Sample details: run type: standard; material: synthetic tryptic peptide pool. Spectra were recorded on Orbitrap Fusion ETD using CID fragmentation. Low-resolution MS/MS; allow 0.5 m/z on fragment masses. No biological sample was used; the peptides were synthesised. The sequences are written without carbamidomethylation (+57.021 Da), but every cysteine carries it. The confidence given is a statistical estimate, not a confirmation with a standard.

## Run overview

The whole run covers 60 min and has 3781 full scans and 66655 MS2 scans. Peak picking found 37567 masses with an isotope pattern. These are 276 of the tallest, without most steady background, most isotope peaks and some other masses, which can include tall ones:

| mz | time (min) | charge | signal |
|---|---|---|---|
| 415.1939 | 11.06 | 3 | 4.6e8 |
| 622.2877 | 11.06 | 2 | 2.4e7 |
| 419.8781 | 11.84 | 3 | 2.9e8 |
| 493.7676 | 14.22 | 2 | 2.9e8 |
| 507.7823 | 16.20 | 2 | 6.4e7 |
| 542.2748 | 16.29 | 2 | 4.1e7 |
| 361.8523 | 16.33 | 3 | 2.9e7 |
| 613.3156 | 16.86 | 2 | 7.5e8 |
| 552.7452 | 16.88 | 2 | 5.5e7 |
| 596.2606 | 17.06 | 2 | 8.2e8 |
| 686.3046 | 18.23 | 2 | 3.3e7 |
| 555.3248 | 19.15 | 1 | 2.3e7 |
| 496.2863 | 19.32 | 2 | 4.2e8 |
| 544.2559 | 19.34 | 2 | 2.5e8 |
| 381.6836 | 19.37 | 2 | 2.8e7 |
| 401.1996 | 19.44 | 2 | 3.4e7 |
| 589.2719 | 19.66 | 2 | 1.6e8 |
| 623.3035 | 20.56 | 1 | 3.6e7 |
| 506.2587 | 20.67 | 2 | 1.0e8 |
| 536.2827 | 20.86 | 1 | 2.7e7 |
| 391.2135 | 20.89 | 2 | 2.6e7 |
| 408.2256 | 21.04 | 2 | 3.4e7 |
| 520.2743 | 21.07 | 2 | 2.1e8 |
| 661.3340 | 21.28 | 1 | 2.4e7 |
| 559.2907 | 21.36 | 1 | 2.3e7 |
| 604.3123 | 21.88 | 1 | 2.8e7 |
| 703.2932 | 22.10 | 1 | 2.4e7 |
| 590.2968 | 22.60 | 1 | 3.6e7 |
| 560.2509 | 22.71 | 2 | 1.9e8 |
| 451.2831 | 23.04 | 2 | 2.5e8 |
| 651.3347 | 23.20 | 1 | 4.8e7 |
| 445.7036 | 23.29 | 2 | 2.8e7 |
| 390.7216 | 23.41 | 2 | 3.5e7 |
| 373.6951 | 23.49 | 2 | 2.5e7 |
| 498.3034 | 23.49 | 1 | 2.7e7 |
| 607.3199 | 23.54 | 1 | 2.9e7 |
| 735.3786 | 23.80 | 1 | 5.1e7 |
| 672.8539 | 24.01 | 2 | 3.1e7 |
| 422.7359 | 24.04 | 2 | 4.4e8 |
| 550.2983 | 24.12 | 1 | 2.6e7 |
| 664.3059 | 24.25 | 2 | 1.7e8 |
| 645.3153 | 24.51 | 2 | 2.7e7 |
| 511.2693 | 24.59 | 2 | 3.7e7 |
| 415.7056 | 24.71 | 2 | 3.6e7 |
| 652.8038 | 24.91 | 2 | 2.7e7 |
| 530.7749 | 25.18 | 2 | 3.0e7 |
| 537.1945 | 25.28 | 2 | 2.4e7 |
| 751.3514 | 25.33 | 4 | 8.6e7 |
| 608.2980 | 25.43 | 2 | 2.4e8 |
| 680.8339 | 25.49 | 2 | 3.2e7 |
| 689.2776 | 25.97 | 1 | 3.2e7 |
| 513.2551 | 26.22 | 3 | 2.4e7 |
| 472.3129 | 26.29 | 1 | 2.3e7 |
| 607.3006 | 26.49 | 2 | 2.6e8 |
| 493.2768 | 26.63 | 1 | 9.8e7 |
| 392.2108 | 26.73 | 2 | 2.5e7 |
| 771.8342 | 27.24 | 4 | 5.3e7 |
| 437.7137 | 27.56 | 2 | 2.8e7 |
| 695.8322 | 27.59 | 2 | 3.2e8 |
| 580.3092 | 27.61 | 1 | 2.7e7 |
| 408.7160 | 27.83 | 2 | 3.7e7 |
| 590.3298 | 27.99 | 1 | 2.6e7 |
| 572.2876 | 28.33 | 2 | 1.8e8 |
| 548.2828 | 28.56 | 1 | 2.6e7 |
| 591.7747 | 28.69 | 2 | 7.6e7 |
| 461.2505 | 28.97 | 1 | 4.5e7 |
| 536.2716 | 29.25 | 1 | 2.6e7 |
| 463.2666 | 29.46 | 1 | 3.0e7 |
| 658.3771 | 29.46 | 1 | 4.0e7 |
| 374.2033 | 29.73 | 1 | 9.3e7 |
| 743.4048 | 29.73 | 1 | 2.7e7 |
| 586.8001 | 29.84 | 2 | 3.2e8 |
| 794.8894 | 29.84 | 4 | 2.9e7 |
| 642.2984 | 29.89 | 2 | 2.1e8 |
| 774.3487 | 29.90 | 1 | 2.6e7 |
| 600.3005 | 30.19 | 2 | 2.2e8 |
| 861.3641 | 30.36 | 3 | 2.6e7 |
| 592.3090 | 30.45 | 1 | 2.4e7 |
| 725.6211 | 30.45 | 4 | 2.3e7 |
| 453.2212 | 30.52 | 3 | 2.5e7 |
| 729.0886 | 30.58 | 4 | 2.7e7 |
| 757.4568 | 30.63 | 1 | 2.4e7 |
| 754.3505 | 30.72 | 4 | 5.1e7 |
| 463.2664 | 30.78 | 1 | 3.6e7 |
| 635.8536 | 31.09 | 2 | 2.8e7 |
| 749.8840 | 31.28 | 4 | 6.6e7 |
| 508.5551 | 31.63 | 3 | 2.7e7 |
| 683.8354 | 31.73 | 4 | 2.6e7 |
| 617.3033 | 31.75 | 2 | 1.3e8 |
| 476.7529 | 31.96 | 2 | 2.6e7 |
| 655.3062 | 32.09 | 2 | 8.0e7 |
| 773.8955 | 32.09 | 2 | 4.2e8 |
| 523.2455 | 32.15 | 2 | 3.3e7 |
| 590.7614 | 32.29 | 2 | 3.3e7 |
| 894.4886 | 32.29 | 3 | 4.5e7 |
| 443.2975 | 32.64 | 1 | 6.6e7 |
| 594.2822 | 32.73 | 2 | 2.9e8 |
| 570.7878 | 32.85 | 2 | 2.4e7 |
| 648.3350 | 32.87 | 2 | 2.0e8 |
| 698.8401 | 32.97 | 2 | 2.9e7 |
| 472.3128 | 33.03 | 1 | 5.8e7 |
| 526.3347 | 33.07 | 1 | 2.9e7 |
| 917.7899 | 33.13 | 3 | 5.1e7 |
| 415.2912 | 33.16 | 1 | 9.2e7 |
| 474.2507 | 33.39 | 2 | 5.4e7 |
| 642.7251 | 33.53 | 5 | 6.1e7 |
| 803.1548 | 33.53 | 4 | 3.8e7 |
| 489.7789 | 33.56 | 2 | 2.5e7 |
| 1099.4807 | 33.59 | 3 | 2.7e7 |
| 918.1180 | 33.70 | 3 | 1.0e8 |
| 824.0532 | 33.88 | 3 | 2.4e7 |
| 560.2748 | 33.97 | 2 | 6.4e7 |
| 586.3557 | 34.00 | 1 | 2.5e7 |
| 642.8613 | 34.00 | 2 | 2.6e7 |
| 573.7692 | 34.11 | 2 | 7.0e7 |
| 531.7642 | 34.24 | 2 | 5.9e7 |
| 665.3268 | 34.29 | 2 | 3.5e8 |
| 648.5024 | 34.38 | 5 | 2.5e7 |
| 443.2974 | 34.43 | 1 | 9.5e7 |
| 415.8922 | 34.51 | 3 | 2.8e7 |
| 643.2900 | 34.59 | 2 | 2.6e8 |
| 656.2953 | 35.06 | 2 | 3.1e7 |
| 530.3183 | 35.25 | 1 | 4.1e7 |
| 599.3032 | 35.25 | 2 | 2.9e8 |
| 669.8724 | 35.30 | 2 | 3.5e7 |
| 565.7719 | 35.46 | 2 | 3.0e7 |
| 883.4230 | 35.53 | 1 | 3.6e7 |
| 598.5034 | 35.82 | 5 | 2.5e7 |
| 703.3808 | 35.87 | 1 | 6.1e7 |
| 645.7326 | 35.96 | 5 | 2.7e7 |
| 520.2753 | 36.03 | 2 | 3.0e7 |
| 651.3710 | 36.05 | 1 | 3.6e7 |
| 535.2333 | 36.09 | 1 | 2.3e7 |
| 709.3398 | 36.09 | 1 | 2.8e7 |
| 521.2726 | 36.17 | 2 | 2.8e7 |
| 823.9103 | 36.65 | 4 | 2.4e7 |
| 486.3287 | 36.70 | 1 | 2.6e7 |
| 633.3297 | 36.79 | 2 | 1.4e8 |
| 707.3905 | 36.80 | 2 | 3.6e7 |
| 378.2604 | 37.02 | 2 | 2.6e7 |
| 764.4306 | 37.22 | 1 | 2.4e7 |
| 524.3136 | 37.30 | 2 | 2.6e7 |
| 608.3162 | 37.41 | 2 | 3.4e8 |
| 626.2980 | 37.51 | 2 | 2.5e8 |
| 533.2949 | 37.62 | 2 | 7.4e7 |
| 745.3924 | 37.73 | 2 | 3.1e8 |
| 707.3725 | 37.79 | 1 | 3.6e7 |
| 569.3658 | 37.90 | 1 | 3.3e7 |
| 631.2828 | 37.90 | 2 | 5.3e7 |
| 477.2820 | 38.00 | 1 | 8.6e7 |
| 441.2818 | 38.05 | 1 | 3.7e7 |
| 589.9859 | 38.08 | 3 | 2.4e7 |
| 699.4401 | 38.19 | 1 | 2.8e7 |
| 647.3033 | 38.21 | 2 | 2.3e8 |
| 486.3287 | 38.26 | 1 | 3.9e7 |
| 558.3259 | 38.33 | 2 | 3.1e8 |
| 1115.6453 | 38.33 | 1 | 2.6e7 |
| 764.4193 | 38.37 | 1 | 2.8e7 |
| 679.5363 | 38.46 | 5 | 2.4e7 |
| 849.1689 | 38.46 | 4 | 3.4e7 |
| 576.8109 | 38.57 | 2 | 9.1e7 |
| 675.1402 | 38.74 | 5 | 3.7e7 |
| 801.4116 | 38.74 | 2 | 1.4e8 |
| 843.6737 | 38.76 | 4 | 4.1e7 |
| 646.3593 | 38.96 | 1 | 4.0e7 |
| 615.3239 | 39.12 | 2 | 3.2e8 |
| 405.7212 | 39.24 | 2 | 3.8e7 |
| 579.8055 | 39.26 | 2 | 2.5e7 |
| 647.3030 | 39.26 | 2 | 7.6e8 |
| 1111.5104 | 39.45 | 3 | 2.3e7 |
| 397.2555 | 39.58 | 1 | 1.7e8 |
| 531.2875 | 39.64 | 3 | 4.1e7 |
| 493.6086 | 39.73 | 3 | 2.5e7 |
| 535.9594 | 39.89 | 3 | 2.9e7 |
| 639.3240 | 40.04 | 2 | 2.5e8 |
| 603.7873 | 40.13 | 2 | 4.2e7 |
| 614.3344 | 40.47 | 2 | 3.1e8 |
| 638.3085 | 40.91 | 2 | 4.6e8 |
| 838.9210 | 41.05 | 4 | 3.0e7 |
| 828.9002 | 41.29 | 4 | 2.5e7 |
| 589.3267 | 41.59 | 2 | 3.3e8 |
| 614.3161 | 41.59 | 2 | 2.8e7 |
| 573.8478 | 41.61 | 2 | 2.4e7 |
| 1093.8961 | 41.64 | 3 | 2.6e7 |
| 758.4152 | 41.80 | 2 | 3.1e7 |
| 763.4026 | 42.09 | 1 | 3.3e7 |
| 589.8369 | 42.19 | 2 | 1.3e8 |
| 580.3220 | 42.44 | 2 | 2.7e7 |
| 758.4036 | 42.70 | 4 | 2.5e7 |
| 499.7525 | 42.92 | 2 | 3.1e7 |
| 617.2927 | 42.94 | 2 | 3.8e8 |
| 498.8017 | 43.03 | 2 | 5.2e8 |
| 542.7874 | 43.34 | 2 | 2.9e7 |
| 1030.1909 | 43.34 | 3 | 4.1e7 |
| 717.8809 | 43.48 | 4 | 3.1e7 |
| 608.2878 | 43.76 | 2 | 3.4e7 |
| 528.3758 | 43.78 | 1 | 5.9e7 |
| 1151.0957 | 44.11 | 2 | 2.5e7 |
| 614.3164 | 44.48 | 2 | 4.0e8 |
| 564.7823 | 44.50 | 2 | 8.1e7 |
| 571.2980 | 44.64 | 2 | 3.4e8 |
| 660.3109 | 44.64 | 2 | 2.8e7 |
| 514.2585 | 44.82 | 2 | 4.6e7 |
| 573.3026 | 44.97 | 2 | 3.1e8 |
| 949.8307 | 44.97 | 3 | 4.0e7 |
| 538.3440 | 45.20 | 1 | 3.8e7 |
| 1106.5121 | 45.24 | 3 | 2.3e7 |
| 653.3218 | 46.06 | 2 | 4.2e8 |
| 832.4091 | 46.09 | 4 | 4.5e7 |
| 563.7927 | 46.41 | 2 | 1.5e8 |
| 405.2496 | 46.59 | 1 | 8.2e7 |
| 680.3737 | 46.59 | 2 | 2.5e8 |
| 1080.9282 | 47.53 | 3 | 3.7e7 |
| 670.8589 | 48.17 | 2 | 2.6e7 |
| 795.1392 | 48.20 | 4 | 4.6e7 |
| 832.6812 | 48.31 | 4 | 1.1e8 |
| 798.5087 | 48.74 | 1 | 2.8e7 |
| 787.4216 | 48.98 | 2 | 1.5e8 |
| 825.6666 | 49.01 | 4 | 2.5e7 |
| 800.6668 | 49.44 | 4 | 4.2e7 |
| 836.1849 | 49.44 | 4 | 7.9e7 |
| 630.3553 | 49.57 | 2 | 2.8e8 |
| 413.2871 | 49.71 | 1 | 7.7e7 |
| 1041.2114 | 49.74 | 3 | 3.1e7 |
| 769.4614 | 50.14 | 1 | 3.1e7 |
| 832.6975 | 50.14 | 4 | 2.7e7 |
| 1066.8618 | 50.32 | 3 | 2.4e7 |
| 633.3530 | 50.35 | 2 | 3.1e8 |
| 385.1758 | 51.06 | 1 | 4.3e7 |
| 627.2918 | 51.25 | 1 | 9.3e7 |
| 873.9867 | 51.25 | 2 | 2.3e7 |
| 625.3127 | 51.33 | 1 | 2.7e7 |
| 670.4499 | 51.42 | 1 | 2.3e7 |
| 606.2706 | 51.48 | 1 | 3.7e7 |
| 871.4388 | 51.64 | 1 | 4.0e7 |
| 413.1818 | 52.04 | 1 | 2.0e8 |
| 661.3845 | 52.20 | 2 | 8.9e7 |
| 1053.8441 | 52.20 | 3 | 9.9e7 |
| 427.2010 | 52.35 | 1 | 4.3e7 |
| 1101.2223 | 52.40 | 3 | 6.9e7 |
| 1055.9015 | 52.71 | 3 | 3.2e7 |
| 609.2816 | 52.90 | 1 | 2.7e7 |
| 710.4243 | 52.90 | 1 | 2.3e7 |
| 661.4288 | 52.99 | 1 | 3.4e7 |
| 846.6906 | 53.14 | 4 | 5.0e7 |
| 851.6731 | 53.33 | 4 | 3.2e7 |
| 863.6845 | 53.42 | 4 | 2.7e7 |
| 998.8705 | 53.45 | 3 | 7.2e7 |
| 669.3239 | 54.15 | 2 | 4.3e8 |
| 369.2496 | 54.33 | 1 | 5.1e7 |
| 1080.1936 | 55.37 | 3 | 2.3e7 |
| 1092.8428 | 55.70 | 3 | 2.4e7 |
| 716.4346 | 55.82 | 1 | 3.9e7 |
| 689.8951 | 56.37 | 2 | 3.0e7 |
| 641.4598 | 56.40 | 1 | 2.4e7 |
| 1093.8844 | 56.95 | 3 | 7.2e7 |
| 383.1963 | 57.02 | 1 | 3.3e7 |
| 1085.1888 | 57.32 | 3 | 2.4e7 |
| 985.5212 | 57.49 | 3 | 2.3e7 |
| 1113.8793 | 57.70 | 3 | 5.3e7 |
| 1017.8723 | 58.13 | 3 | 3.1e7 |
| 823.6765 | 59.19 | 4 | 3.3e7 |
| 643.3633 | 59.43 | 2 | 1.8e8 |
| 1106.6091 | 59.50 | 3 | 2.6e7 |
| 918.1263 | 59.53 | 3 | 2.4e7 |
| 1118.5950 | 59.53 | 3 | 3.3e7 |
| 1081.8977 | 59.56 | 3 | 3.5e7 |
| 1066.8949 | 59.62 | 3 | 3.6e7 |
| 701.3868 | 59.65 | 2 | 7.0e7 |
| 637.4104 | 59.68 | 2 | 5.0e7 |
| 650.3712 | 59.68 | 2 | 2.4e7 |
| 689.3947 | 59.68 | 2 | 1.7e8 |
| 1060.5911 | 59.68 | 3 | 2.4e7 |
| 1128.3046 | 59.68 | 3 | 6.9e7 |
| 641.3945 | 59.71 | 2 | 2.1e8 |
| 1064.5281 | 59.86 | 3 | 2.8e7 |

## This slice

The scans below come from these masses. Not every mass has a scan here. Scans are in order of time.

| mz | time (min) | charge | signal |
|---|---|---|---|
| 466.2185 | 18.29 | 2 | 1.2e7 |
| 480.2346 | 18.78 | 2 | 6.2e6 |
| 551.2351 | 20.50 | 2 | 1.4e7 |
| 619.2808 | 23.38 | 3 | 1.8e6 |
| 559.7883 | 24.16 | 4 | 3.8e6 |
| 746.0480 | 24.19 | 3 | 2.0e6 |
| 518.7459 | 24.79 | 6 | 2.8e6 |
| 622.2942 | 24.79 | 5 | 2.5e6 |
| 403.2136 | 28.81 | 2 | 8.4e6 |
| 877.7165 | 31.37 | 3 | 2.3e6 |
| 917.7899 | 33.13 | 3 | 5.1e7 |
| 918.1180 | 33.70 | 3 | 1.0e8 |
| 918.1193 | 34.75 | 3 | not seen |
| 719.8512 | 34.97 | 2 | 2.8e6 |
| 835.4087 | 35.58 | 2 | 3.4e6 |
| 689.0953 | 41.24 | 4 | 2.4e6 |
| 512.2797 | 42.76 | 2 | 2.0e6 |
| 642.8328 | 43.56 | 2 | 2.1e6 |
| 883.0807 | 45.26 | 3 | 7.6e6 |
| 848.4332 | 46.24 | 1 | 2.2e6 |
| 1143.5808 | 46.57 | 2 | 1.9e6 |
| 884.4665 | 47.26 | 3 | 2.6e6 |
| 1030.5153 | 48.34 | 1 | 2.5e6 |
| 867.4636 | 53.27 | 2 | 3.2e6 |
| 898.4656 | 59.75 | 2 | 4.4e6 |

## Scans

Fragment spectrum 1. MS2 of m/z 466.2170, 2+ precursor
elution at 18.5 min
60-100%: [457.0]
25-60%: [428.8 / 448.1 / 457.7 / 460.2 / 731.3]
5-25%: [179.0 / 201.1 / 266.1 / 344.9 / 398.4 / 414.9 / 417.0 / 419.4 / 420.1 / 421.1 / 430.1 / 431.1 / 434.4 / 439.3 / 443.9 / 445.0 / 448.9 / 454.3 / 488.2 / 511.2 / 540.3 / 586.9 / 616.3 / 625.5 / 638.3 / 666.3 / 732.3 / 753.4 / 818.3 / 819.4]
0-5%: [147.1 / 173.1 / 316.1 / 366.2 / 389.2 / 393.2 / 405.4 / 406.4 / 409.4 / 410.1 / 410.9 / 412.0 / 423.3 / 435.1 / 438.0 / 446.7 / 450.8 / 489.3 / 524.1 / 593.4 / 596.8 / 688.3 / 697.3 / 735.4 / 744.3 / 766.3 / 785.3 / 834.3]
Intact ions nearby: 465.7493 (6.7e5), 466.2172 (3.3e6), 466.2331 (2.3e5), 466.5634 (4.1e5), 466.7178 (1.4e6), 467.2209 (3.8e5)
Match: ISDQGHFAG
Confidence: 99%
Alternative assignments: none close
Labelled peaks:
457.0  prec-H2O^2
428.8  b(8)^2
731.3  y(7)
818.3  y(8)
732.3  y(7) isotope
616.3  y(6)
201.1  b(2)
488.2  y(5)
819.4  y(8) isotope
638.3  b(6)
785.3  b(7)
173.1  a(2)
316.1  b(3)
489.3  y(5) isotope
147.1  y(2)

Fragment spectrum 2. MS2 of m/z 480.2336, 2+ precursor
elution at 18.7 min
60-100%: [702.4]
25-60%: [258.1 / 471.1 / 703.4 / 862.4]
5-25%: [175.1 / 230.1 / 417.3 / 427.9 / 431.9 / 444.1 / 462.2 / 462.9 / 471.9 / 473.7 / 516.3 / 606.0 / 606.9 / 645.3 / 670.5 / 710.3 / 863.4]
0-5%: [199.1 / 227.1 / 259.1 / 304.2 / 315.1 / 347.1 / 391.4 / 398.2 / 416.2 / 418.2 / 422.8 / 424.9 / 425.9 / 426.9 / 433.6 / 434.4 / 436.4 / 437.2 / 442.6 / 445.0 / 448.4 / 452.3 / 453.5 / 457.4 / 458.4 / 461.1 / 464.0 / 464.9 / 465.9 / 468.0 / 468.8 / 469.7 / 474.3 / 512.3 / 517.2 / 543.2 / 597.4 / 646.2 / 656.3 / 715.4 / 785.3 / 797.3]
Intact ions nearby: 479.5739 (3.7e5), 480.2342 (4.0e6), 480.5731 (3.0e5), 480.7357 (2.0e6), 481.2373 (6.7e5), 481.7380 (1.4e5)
Match: PCGEVLER
Confidence: 99%
Alternative assignments: none close
Labelled peaks:
702.4  y(6)
862.4  y(7)
471.1  prec-H2O^2
258.1  b(2)
703.4  y(6) isotope
516.3  y(4)
431.9  y(7)^2
230.1  a(2)
863.4  y(7) isotope
417.3  y(3)
444.1  b(4)
175.1  y(1)
645.3  y(5)
785.3  b(7)
304.2  y(2)
416.2  a(4)
656.3  b(6)
543.2  b(5)
517.2  y(4) isotope
315.1  b(3)
445.0  b(4) isotope
646.2  y(5) isotope
418.2  y(3) isotope

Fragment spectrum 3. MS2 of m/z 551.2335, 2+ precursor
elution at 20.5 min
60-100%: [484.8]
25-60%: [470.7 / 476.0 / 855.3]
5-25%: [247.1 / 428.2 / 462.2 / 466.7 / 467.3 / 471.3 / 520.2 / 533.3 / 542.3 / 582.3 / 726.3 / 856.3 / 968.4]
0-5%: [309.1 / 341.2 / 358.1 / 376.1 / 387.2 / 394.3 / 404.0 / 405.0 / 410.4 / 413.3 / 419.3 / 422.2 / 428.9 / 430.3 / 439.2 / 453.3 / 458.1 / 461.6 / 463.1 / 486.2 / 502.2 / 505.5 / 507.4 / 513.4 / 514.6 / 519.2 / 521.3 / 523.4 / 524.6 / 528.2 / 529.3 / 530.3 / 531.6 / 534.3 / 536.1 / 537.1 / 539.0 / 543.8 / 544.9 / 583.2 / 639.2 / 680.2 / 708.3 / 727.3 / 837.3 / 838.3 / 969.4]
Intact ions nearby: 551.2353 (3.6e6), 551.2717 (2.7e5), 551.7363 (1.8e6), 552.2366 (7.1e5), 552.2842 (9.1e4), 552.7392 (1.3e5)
Match: GNHLCGSELD
Confidence: 99%
Alternative assignments: none close
Labelled peaks:
484.8  b(9)^2
855.3  b(8)
542.3  prec-H2O^2
582.3  b(5)
247.1  y(2)
726.3  b(7)
856.3  b(8) isotope
520.2  y(5)
968.4  b(9)
680.2  y(6)
422.2  b(4)
837.3  b(8)-H2O
639.2  b(6)
376.1  y(3)
583.2  b(5) isotope
727.3  b(7) isotope
969.4  b(9) isotope
521.3  y(5) isotope

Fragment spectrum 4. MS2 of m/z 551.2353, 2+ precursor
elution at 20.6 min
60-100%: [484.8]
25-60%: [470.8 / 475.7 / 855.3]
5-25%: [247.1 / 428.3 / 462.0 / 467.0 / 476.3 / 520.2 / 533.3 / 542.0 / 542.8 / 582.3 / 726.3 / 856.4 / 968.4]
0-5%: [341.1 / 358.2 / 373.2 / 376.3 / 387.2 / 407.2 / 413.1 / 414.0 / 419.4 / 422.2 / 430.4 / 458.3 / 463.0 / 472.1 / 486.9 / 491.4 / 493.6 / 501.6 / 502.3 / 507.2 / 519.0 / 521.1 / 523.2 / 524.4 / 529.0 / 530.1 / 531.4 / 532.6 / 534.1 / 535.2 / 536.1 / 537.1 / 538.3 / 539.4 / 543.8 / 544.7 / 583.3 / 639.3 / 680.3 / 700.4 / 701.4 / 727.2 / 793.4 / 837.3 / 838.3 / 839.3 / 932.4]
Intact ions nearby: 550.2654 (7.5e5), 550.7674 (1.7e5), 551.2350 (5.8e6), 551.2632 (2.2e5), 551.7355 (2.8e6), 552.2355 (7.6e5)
Same precursor as scan 3 and at about the same time. The peaks in common include that scan's b(7), b(8), b(9), b(9)^2, y(2), y(3), y(5) and y(6).
Match: GNHLCGSELD
Confidence: 99%
Alternative assignments: none close
Labelled peaks:
484.8  b(9)^2
855.3  b(8)
475.7  b(9)-H2O^2
542.0  prec-H2O^2
582.3  b(5)
247.1  y(2)
856.4  b(8) isotope
520.2  y(5)
726.3  b(7)
968.4  b(9)
680.3  y(6)
422.2  b(4)
639.3  b(6)
837.3  b(8)-H2O
376.3  y(3)
521.1  y(5) isotope
727.2  b(7) isotope
583.3  b(5) isotope

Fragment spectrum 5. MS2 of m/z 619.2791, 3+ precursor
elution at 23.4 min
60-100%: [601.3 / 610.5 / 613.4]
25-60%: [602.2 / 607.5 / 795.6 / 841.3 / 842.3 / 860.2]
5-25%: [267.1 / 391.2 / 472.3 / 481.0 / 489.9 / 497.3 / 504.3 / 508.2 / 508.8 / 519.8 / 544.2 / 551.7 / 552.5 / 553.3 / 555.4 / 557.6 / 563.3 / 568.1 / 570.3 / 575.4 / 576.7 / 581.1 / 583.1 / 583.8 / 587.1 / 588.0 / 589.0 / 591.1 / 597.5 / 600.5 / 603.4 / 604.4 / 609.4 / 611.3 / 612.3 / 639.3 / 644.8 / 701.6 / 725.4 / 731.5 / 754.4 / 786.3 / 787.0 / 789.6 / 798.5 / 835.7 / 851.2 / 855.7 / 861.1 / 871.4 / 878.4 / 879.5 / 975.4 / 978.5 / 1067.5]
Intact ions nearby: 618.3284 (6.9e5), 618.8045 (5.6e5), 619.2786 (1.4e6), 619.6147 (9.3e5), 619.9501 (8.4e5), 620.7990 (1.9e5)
Match: HETSLYFHSDYSQNK
Confidence: 99%
Alternative assignments: none close
Labelled peaks:
613.4  prec-H2O^3
795.6  y(13)^2
841.3  y(7)
860.2  y(14)^2
842.3  y(7) isotope
878.4  b(7)
489.9  y(8)^2 or b(12)^3
563.3  y(9)^2
639.3  y(5)
879.5  b(7) isotope
609.4  b(10)^2
267.1  b(2)
754.4  y(6)
855.7  b(14)^2
798.5  b(13)^2
508.2  b(8)^2
978.5  y(8)
551.7  b(9)^2
644.8  y(10)^2
701.6  y(11)^2

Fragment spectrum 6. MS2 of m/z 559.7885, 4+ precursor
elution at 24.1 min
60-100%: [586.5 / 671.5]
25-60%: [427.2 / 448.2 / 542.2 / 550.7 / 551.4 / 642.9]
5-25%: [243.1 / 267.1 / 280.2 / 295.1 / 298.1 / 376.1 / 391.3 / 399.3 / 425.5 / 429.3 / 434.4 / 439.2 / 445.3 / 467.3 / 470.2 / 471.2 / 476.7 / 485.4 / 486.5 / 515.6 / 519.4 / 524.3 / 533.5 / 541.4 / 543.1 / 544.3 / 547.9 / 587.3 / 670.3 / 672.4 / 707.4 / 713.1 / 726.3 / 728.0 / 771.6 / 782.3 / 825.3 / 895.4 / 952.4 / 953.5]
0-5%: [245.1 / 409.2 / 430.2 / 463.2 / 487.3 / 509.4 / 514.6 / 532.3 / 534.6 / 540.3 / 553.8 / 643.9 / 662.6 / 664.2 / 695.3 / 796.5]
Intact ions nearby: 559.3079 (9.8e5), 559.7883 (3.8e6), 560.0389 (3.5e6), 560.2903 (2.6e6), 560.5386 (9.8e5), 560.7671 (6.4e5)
Match: VEEHVTSLGLAQNPENQSRK
Confidence: 99%
Alternative assignments: none close
Labelled peaks:
671.5  y(12)^2
586.5  y(10)^2
550.7  y(9)^2
448.2  b(8)^2 or y(12)^3
642.9  y(11)^2
670.3  y(18)^3
533.5  b(10)^2
524.3  b(10)-H2O^2
952.4  b(9)
713.1  y(19)^3
298.1  b(5)^2
782.3  b(7)
895.4  b(8)
771.6  y(14)^2
953.5  b(9) isotope
728.0  y(13)^2
695.3  b(6)

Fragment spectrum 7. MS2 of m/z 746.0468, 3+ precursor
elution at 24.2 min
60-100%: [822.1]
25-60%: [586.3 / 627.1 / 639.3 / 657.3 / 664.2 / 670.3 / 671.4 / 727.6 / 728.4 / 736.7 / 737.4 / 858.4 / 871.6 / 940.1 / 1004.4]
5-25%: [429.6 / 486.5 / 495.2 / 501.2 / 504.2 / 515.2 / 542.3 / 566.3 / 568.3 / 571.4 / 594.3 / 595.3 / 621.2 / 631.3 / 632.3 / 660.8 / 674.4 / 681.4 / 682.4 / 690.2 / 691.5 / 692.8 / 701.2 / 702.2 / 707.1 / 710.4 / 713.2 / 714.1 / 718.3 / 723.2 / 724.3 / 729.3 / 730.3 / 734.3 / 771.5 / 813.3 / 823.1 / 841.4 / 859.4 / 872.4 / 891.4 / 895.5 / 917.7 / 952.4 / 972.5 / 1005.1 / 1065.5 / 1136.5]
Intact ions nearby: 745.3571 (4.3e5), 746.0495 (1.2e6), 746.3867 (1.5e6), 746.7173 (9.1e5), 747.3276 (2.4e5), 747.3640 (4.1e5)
Same neutral mass as scan 6, in a different charge state and at about the same time. Shared peaks include scan 6's b(8), b(9), y(10)^2, y(14)^2 and y(18)^3.
Match: VEEHVTSLGLAQNPENQSRK
Confidence: 99%
Alternative assignments: none close
Labelled peaks:
822.1  y(15)^2
871.6  y(16)^2
670.3  y(18)^3
627.1  y(17)^3
858.4  y(7)
586.3  y(10)^2
940.1  y(17)^2
1004.4  y(18)^2
594.3  b(5)
972.5  y(8)
952.4  b(9)
771.5  y(14)^2
495.2  b(4)
632.3  y(5)
1065.5  b(10)
1136.5  b(11)
859.4  y(7) isotope
595.3  b(5) isotope
895.5  b(8)
841.4  y(7)-NH3
690.2  b(13)^2

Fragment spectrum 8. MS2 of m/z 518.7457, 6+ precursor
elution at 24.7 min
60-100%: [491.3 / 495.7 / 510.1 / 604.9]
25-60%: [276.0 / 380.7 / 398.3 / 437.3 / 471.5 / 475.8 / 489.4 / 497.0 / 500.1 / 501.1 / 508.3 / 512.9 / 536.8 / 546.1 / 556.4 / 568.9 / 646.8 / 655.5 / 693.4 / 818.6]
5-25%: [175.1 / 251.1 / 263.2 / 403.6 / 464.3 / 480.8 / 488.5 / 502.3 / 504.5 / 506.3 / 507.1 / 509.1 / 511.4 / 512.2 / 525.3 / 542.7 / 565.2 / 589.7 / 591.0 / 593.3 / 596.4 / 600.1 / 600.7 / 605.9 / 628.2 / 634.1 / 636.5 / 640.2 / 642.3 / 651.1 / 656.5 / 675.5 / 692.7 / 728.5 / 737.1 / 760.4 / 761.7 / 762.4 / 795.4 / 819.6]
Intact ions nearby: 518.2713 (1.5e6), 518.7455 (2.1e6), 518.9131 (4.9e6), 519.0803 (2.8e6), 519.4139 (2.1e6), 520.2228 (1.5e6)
Match: LHLAEHDGTHPEQGLYTCAAEHDLHQK
Confidence: 90%
Alternative assignments: none close
Labelled peaks:
604.9  b(11)^2 or y(10)^2
546.1  b(15)^3
655.5  y(11)^2
818.6  b(15)^2
508.3  b(14)^3 or y(4)-NH3
489.4  b(13)^3 or y(8)^2
556.4  b(10)^2
437.3  b(8)^2
760.4  y(6)-NH3
634.1  y(16)^3 or b(17)^3
525.3  y(4)
251.1  b(2)
640.2  y(5)

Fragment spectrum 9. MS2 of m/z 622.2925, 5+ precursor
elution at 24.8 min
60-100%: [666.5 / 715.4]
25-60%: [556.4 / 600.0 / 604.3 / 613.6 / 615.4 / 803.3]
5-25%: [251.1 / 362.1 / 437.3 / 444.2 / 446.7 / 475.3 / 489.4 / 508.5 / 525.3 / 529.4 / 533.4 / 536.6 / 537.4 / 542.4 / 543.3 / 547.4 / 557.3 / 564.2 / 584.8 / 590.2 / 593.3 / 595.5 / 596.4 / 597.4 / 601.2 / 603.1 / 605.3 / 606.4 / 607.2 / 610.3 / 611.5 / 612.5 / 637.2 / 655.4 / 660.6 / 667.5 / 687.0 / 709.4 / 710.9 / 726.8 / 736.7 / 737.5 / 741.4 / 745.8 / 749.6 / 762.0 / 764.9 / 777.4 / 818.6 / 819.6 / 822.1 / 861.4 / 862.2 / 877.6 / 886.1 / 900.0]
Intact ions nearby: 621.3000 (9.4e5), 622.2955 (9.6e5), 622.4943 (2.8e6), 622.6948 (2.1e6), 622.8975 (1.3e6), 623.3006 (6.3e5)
Same neutral mass as scan 8, at another charge and at about the same time. Shared peaks include that scan's b(2), b(8)^2, b(10)^2, b(15)^2, y(4) and y(11)^2.
Match: LHLAEHDGTHPEQGLYTCAAEHDLHQK
Confidence: 99%
Alternative assignments: none close
Labelled peaks:
666.5  y(17)^3
556.4  b(10)^2
803.3  y(21)^3
886.1  y(15)^2
818.6  b(15)^2
822.1  y(14)^2
762.0  b(14)^2
251.1  b(2)
900.0  b(16)^2
655.4  y(11)^2
489.4  y(8)^2 or b(13)^3
525.3  y(4)
777.4  y(6)
564.2  b(5)
529.4  y(13)^3
437.3  b(8)^2

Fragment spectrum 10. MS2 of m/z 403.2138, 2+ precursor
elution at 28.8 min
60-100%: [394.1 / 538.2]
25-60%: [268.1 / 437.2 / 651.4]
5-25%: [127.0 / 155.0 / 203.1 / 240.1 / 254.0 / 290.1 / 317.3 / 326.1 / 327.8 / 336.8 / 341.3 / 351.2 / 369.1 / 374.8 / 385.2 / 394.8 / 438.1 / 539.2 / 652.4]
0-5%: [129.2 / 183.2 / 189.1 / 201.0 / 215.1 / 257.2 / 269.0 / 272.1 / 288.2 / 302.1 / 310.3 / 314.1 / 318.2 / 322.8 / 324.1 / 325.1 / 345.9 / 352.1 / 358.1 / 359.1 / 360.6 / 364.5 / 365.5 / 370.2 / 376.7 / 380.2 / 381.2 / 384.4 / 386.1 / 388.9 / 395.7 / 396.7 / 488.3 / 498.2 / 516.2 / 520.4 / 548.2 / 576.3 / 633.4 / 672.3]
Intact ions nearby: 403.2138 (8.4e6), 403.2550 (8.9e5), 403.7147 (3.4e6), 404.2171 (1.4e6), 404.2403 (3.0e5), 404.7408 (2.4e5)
Match: GPLTFRD
Confidence: 99%
Alternative assignments: none close
Labelled peaks:
394.1  prec-H2O^2
538.2  y(4)
437.2  y(3)
651.4  y(5)
268.1  b(3)
155.0  b(2)
369.1  b(4)
539.2  y(4) isotope
327.8  b(6)-H2O^2
240.1  a(3)
374.8  y(6)^2
336.8  b(6)^2
290.1  y(2)
326.1  y(5)^2
127.0  a(2)
652.4  y(5) isotope
438.1  y(3) isotope
351.2  b(4)-H2O
672.3  b(6)
498.2  b(5)-H2O
272.1  y(2)-H2O
370.2  b(4) isotope
352.1  b(4)-H2O isotope

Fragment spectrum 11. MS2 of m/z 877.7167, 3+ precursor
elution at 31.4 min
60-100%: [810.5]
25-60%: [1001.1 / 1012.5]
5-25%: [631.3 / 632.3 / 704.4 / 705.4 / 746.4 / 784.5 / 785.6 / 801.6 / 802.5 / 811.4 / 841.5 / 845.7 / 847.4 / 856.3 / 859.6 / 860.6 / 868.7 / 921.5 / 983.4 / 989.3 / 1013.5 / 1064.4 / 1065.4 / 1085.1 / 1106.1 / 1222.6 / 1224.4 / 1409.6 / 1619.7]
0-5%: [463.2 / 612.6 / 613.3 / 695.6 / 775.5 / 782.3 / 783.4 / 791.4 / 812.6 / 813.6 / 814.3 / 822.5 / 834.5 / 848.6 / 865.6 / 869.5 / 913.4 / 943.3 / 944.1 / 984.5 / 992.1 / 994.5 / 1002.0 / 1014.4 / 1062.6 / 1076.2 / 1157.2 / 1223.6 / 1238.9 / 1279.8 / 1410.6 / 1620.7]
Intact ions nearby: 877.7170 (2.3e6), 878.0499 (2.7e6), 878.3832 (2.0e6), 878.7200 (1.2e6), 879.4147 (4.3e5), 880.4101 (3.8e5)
Match: GHILSGTSCVPLGQCGCTDPAGSYH
Confidence: 99%
Alternative assignments: none close
Labelled peaks:
810.5  y(15)^2
1012.5  b(10)
1001.1  b(19)^2
631.3  y(6)
1013.5  b(10) isotope
859.6  y(16)^2
705.4  y(13)^2
1064.4  y(10)
1222.6  b(12)
847.4  y(8)
784.5  b(15)^2
1224.4  y(11)
746.4  y(7)
989.3  y(9)-H2O
1085.1  b(21)^2
1619.7  y(15)
632.3  y(6) isotope
704.4  b(14)^2
1065.4  y(10) isotope
1106.1  y(21)^2
1409.6  y(13)
983.4  y(18)^2
913.4  b(9)
1620.7  y(15) isotope
1157.2  b(23)^2
463.2  y(4)
848.6  y(8) isotope
994.5  b(10)-H2O
613.3  y(6)-H2O
1062.6  y(20)^2
1410.6  y(13) isotope
1223.6  b(12) isotope
1279.8  b(13)

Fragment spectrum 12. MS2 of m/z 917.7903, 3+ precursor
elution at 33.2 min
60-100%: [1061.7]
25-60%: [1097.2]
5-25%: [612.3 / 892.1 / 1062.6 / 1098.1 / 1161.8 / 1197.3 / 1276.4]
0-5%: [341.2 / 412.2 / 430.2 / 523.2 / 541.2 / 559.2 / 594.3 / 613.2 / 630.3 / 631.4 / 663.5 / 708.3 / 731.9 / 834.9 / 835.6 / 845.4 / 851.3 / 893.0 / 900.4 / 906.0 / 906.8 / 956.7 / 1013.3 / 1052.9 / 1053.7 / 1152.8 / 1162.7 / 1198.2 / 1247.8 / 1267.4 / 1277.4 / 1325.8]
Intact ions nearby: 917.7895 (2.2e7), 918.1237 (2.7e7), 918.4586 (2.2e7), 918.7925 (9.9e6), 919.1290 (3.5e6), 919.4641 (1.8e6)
Match: AEGTAEAPLENGGGGDSGAGALERGVAPIK
Confidence: 90%
Alternative assignments: none close
Labelled peaks:
1061.7  y(23)^2
1097.2  y(24)^2
1161.8  y(25)^2
1197.3  y(26)^2 or b(13)
612.3  b(7)-H2O
892.1  y(20)^2
1276.4  y(28)^2
630.3  b(7)
956.7  y(21)^2
541.2  b(6)-H2O
663.5  y(14)^2
613.2  b(7)-H2O isotope
631.4  b(7) isotope

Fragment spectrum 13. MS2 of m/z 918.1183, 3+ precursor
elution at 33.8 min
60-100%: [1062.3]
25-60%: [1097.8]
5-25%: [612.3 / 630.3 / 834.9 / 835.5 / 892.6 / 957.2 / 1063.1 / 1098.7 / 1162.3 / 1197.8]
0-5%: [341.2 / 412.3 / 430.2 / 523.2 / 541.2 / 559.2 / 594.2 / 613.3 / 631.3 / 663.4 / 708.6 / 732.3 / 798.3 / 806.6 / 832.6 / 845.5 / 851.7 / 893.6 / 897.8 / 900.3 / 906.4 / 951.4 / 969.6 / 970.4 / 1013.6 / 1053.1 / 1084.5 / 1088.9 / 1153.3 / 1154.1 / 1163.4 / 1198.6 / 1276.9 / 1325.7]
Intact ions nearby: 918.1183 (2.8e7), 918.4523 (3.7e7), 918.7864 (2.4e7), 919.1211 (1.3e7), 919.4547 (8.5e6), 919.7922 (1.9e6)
Compared with scan 12, the neutral mass is about 0.98 Da heavier. Recurring here: scan 12's b(7), y(21)^2 and y(25)^2.
Match: AEGTAEAPLEN[+0.9840]GGGGDSGAGALERGVAPIK
Confidence: 90%
Alternative assignments: none close
Labelled peaks:
1062.3  y(23)^2
1097.8  y(24)^2
1162.3  y(25)^2
892.6  y(20)^2
1197.8  y(26)^2
612.3  b(7)-H2O
834.9  y(19)^2
630.3  b(7)
957.2  y(21)^2
1276.9  y(28)^2
1153.3  y(25)-H2O^2
541.2  b(6)-H2O
1053.1  y(23)-H2O^2
708.6  y(23)^3
969.6  b(10)
613.3  b(7)-H2O isotope
559.2  b(6)
732.3  y(24)^3
970.4  b(10) isotope
631.3  b(7) isotope

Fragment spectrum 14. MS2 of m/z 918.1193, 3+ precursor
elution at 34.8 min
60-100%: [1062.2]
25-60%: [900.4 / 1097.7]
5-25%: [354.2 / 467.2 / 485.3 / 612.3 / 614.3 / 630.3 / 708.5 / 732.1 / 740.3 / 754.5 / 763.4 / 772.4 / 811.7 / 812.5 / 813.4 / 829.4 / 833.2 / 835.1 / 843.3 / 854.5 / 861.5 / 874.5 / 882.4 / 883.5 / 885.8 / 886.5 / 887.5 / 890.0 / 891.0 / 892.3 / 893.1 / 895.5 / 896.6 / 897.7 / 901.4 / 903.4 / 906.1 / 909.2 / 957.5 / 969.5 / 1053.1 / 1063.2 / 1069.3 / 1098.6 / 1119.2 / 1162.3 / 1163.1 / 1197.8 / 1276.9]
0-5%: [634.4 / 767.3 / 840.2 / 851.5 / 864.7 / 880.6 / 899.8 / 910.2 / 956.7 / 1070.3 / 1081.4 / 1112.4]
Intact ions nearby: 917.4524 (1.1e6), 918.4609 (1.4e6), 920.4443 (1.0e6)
Match: AEGTAEAPLEN[+0.9840]GGGGDSGAGALERGVAPIK
Confidence: 40%
Alternative assignments: something unlisted (confidence 60%)
Labelled peaks:
1062.2  y(23)^2
1097.7  y(24)^2
1162.3  y(25)^2
835.1  y(19)^2
892.3  y(20)^2
1197.8  y(26)^2
612.3  b(7)-H2O
885.8  b(21)^2
630.3  b(7)
969.5  b(10)
1276.9  y(28)^2

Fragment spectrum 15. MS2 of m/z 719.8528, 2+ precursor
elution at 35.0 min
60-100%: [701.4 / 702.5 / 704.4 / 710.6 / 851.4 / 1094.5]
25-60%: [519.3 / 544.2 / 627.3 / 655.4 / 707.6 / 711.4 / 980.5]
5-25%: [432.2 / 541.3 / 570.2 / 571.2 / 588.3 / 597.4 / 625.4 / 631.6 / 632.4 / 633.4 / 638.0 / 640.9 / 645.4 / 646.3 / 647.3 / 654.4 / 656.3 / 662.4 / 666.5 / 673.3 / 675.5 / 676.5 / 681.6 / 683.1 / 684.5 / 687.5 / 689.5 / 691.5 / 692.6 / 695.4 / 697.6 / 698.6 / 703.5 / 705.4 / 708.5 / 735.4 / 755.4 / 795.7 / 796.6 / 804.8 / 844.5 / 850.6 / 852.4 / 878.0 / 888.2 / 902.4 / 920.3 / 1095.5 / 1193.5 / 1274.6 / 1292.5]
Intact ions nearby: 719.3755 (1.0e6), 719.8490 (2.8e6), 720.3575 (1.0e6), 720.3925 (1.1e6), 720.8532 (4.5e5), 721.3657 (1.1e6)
Match: ASSVNEFGQSWVK
Confidence: 99%
Alternative assignments: none close
Labelled peaks:
710.6  prec-H2O^2
851.4  y(7)
1094.5  y(9)
704.4  y(6)
519.3  y(4)
980.5  y(8)
640.9  y(11)^2
920.3  b(9)
705.4  y(6) isotope
684.5  y(12)^2
588.3  b(6)
1292.5  b(12)
647.3  y(5)
852.4  y(7) isotope
571.2  b(6)-NH3
1095.5  y(9) isotope
735.4  b(7)
597.4  y(10)^2
432.2  y(3)
902.4  b(9)-H2O
1193.5  b(11) or y(10)
570.2  b(6)-H2O
1274.6  b(12)-H2O

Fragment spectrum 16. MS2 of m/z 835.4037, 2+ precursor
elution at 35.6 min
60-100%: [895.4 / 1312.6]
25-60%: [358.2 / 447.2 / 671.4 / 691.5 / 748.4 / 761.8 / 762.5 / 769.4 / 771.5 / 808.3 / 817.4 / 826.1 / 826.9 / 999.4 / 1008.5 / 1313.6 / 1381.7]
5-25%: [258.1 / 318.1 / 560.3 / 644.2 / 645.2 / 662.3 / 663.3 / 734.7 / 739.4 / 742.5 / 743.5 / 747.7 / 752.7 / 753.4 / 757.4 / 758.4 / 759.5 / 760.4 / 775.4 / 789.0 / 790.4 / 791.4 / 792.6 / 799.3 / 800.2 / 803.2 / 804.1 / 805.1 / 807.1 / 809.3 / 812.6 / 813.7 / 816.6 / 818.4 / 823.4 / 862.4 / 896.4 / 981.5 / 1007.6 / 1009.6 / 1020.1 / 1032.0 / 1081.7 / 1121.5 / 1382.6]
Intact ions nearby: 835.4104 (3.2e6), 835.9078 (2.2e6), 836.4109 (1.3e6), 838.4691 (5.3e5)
Match: SSNPYLLSHPSEPLE
Confidence: 99%
Alternative assignments: none close
Labelled peaks:
1312.6  b(12)
895.4  y(8)
826.1  prec-H2O^2
1008.5  y(9)
761.8  b(14)^2
671.4  y(6)
358.2  y(3)
691.5  y(12)^2
748.4  y(13)^2
808.3  y(7)
1381.7  y(12)
1313.6  b(12) isotope
999.4  b(9)
1121.5  y(10)
775.4  b(7)
662.3  b(6)
896.4  y(8) isotope
757.4  b(7)-H2O
645.2  b(6)-NH3
1009.6  y(9) isotope
809.3  y(7) isotope
644.2  b(6)-H2O
1382.6  y(12) isotope
862.4  b(8)
663.3  b(6) isotope
981.5  b(9)-H2O

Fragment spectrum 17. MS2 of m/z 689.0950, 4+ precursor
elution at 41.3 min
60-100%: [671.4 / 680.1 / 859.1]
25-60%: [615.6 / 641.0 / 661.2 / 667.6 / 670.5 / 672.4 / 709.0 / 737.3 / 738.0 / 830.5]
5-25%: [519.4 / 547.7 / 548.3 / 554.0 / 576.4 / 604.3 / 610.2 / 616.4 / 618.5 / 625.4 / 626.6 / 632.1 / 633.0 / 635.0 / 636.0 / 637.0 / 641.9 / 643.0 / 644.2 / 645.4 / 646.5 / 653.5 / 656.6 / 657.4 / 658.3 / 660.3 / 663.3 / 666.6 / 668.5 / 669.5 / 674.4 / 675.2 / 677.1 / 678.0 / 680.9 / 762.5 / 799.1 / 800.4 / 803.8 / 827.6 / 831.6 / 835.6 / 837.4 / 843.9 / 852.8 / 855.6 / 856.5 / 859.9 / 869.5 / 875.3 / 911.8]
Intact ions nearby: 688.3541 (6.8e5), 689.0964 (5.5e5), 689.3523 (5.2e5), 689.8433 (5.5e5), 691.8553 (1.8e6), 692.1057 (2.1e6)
Match: PRQGDLEAGLGWGWPLHPGSNQGAPR
Confidence: 95%
Alternative assignments: none close
Labelled peaks:
859.1  y(16)^2
737.3  y(14)^2
641.0  b(12)^2
830.5  y(15)^2
709.0  y(13)^2
669.5  b(13)^2
762.5  b(14)^2

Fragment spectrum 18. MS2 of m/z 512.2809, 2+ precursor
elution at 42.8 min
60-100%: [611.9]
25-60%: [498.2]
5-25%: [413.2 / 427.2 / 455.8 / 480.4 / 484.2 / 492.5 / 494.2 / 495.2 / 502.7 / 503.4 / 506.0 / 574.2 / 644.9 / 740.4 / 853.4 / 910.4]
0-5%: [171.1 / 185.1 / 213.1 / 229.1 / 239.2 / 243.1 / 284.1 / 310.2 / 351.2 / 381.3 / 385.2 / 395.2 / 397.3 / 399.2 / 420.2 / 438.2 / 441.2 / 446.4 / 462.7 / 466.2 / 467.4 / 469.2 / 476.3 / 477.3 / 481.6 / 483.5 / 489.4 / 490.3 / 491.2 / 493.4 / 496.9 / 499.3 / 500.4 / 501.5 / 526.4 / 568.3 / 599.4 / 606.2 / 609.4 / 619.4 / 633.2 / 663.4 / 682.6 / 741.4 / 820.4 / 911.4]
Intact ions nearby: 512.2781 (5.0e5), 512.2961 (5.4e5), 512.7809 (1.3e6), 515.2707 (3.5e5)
Match: IGLELFM[+15.9949]GK
Confidence: 99%
Alternative assignments: none close
Labelled peaks:
498.2  y(4)
503.4  prec-H2O^2
740.4  y(6)
910.4  y(8)
427.2  y(7)^2
413.2  b(4)
853.4  y(7)
499.3  y(4) isotope
351.2  y(3)
284.1  b(3)
741.4  y(6) isotope
526.4  b(5)
395.2  b(4)-H2O
385.2  a(4)
820.4  b(7)
911.4  y(8) isotope
171.1  b(2)

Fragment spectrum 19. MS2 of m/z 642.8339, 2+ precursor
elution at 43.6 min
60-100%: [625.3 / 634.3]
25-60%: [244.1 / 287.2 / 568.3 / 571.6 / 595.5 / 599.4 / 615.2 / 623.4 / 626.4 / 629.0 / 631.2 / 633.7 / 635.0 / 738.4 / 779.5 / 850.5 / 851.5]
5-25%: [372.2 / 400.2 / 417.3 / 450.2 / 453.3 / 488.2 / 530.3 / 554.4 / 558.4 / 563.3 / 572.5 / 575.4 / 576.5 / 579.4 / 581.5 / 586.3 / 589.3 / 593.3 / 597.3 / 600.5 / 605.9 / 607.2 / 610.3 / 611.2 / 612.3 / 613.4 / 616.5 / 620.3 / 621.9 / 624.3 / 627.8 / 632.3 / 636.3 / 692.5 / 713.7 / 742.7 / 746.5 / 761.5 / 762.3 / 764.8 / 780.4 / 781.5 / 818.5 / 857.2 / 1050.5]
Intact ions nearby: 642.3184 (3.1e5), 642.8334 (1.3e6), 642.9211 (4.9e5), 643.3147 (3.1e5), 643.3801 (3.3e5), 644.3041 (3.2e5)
Match: YASLASELFQR
Confidence: 99%
Alternative assignments: none close
Labelled peaks:
633.7  prec-H2O^2
850.5  y(7)
779.5  y(6)
450.2  y(3)
488.2  b(5)-H2O
780.4  y(6) isotope
563.3  y(4)
1050.5  y(9)
417.3  b(4)-H2O
593.3  b(6)
575.4  b(6)-H2O
692.5  y(5)

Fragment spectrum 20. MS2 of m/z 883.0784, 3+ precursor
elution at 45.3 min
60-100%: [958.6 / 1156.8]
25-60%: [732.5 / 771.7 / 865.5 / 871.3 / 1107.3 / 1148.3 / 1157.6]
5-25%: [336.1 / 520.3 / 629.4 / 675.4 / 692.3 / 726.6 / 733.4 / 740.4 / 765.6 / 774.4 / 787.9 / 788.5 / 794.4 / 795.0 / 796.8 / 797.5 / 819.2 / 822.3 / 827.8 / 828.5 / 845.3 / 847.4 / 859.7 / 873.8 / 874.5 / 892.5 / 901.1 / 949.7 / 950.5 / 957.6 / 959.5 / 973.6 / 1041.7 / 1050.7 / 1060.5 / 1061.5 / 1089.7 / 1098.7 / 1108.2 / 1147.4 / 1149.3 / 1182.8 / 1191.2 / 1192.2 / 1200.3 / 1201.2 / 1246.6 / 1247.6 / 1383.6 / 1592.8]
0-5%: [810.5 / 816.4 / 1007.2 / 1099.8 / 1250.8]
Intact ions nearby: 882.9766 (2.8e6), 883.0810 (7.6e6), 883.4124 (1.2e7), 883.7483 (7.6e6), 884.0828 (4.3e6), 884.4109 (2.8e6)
Match: QHTAPVSPHSTFFDTFDPSLVSTE
Confidence: 90%
Alternative assignments: none close
Labelled peaks:
1156.8  b(21)^2
958.6  b(17)^2
732.5  y(7)
1107.3  b(20)^2
771.7  b(21)^3
949.7  b(17)-H2O^2
1200.3  b(22)^2
901.1  b(16)^2
847.4  y(8)
733.4  y(7) isotope
827.8  b(15)^2
1050.7  b(19)^2
1041.7  b(19)-H2O^2
336.1  y(3)
1182.8  y(22)-H2O^2
1250.8  b(23)^2

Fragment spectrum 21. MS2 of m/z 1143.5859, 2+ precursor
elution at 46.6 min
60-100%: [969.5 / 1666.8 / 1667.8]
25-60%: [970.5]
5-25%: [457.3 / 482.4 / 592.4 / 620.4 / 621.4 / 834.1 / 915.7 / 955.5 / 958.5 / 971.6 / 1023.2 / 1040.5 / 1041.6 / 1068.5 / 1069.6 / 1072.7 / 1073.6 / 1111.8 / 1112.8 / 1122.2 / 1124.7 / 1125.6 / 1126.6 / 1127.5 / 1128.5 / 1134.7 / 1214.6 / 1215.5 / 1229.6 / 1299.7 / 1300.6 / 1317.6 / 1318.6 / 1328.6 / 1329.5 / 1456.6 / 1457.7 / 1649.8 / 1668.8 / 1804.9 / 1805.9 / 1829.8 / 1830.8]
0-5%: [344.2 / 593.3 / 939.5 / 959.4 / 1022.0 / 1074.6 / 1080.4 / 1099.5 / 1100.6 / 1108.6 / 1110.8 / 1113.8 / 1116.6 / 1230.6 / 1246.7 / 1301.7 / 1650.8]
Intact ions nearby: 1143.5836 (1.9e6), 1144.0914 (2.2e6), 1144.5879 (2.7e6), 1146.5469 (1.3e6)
Match: PFVLYPLQNSSAPCTEPLPR
Confidence: 99%
Alternative assignments: none close
Labelled peaks:
1666.8  y(15)
1667.8  y(15) isotope
969.5  y(8)
970.5  y(8) isotope
620.4  b(5)
1317.6  b(12)
915.7  y(16)^2
1328.6  y(12)
1318.6  b(12) isotope
1040.5  y(9)
1329.5  y(12) isotope
834.1  y(15)^2
1829.8  y(16)
1300.6  b(12)-NH3
1127.5  y(10)
1830.8  y(16) isotope
592.4  a(5)
1214.6  y(11)
457.3  b(4)
482.4  y(4)
1215.5  y(11) isotope
621.4  b(5) isotope
1072.7  b(9)
1041.6  y(9) isotope
1299.7  b(12)-H2O
958.5  b(8)
1456.6  y(13)
1457.7  y(13) isotope
1073.6  b(9) isotope
1649.8  y(15)-NH3
1134.7  prec-H2O^2
1804.9  b(16)
1229.6  b(11)-NH3
1128.5  y(10) isotope
1805.9  b(16) isotope
959.4  b(8) isotope
344.2  b(3)
1230.6  b(11)-NH3 isotope
1650.8  y(15)-NH3 isotope
1246.7  b(11)
1301.7  b(12)-NH3 isotope

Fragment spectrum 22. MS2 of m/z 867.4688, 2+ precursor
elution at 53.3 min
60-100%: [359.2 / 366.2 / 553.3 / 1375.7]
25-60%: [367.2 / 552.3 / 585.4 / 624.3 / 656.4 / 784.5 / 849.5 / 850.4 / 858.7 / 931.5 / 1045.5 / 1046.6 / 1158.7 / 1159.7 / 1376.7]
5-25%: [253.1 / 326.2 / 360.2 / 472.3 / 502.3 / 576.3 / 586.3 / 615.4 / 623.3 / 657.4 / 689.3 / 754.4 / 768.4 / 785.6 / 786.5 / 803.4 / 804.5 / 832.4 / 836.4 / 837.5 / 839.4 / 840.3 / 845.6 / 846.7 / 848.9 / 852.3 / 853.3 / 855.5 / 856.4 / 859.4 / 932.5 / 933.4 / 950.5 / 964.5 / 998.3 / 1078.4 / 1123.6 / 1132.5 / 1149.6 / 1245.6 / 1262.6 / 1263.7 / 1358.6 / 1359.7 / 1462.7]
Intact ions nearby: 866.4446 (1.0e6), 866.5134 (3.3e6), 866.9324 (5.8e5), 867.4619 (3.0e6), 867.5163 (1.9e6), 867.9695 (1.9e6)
Match: PLDSYLNFQALISPR
Confidence: 99%
Alternative assignments: none close
Labelled peaks:
359.2  y(3)
1375.7  b(12)
1045.5  y(9)
1376.7  b(12) isotope
1158.7  y(10)
858.7  prec-H2O^2
1159.7  y(10) isotope
931.5  y(8)
1046.6  y(9) isotope
784.5  y(7)
585.4  y(5)
656.4  y(6)
932.5  y(8) isotope
472.3  y(4)
1262.6  b(11)
1358.6  b(12)-NH3
785.6  y(7) isotope
326.2  b(3)
689.3  b(6)
803.4  b(7)
1132.5  b(10)-NH3
1263.7  b(11) isotope
1359.7  b(12)-NH3 isotope
1078.4  b(9)
576.3  b(5)
950.5  b(8)
1149.6  b(10)
360.2  y(3) isotope
586.3  y(5) isotope
657.4  y(6) isotope
1245.6  b(11)-NH3
1462.7  b(13)
804.5  b(7) isotope

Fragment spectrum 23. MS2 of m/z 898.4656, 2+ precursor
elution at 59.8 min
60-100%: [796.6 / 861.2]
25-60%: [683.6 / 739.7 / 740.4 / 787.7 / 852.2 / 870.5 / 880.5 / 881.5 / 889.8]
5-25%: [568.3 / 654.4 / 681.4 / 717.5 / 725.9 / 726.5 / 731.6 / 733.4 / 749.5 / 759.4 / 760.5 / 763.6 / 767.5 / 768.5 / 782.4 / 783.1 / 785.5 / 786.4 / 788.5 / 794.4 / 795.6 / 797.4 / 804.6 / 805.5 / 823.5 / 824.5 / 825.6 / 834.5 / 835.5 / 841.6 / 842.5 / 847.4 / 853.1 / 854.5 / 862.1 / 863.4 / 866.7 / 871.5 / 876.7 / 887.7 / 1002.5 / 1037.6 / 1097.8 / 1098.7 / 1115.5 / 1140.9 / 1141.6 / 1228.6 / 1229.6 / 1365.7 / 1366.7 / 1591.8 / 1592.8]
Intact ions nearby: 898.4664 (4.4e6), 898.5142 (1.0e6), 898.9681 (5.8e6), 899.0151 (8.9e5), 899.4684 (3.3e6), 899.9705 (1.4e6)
Match: ADIMTNLQDIIHLLEG
Confidence: 99%
Alternative assignments: none close
Labelled peaks:
861.2  b(15)^2
796.6  b(14)^2 or y(14)-H2O^2
683.6  y(12)^2 or b(12)^2
889.8  prec-H2O^2
1592.8  y(14)-NH3
1228.6  b(11)
568.3  y(5)
1037.6  y(9)
1365.7  y(12) or b(12)
1591.8  b(14)
794.4  y(7)
759.4  b(7)
681.4  y(6)
1229.6  b(11) isotope
1002.5  b(9)
1115.5  b(10)

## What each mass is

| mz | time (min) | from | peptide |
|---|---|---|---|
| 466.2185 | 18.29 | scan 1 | ISDQGHFAG |
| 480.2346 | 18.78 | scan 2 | PCGEVLER |
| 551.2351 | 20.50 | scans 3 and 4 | GNHLCGSELD |
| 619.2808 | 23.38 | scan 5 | HETSLYFHSDYSQNK |
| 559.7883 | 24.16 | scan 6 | VEEHVTSLGLAQNPENQSRK |
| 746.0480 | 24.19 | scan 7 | VEEHVTSLGLAQNPENQSRK |
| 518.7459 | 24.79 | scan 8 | LHLAEHDGTHPEQGLYTCAAEHDLHQK |
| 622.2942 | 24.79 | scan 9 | LHLAEHDGTHPEQGLYTCAAEHDLHQK |
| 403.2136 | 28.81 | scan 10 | GPLTFRD |
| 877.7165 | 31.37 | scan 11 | GHILSGTSCVPLGQCGCTDPAGSYH |
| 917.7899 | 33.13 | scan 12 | AEGTAEAPLENGGGGDSGAGALERGVAPIK |
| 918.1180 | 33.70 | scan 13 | AEGTAEAPLEN[+0.9840]GGGGDSGAGALERGVAPIK |
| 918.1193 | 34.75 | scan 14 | AEGTAEAPLEN[+0.9840]GGGGDSGAGALERGVAPIK (only a guess) |
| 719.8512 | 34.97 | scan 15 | ASSVNEFGQSWVK |
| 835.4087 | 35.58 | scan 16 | SSNPYLLSHPSEPLE |
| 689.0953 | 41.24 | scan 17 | PRQGDLEAGLGWGWPLHPGSNQGAPR |
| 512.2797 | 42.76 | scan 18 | IGLELFM[+15.9949]GK |
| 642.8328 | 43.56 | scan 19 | YASLASELFQR |
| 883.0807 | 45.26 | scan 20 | QHTAPVSPHSTFFDTFDPSLVSTE |
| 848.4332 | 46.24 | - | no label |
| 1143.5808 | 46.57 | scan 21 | PFVLYPLQNSSAPCTEPLPR |
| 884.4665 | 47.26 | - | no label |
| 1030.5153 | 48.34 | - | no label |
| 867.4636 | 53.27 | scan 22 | PLDSYLNFQALISPR |
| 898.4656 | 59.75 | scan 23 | ADIMTNLQDIIHLLEG |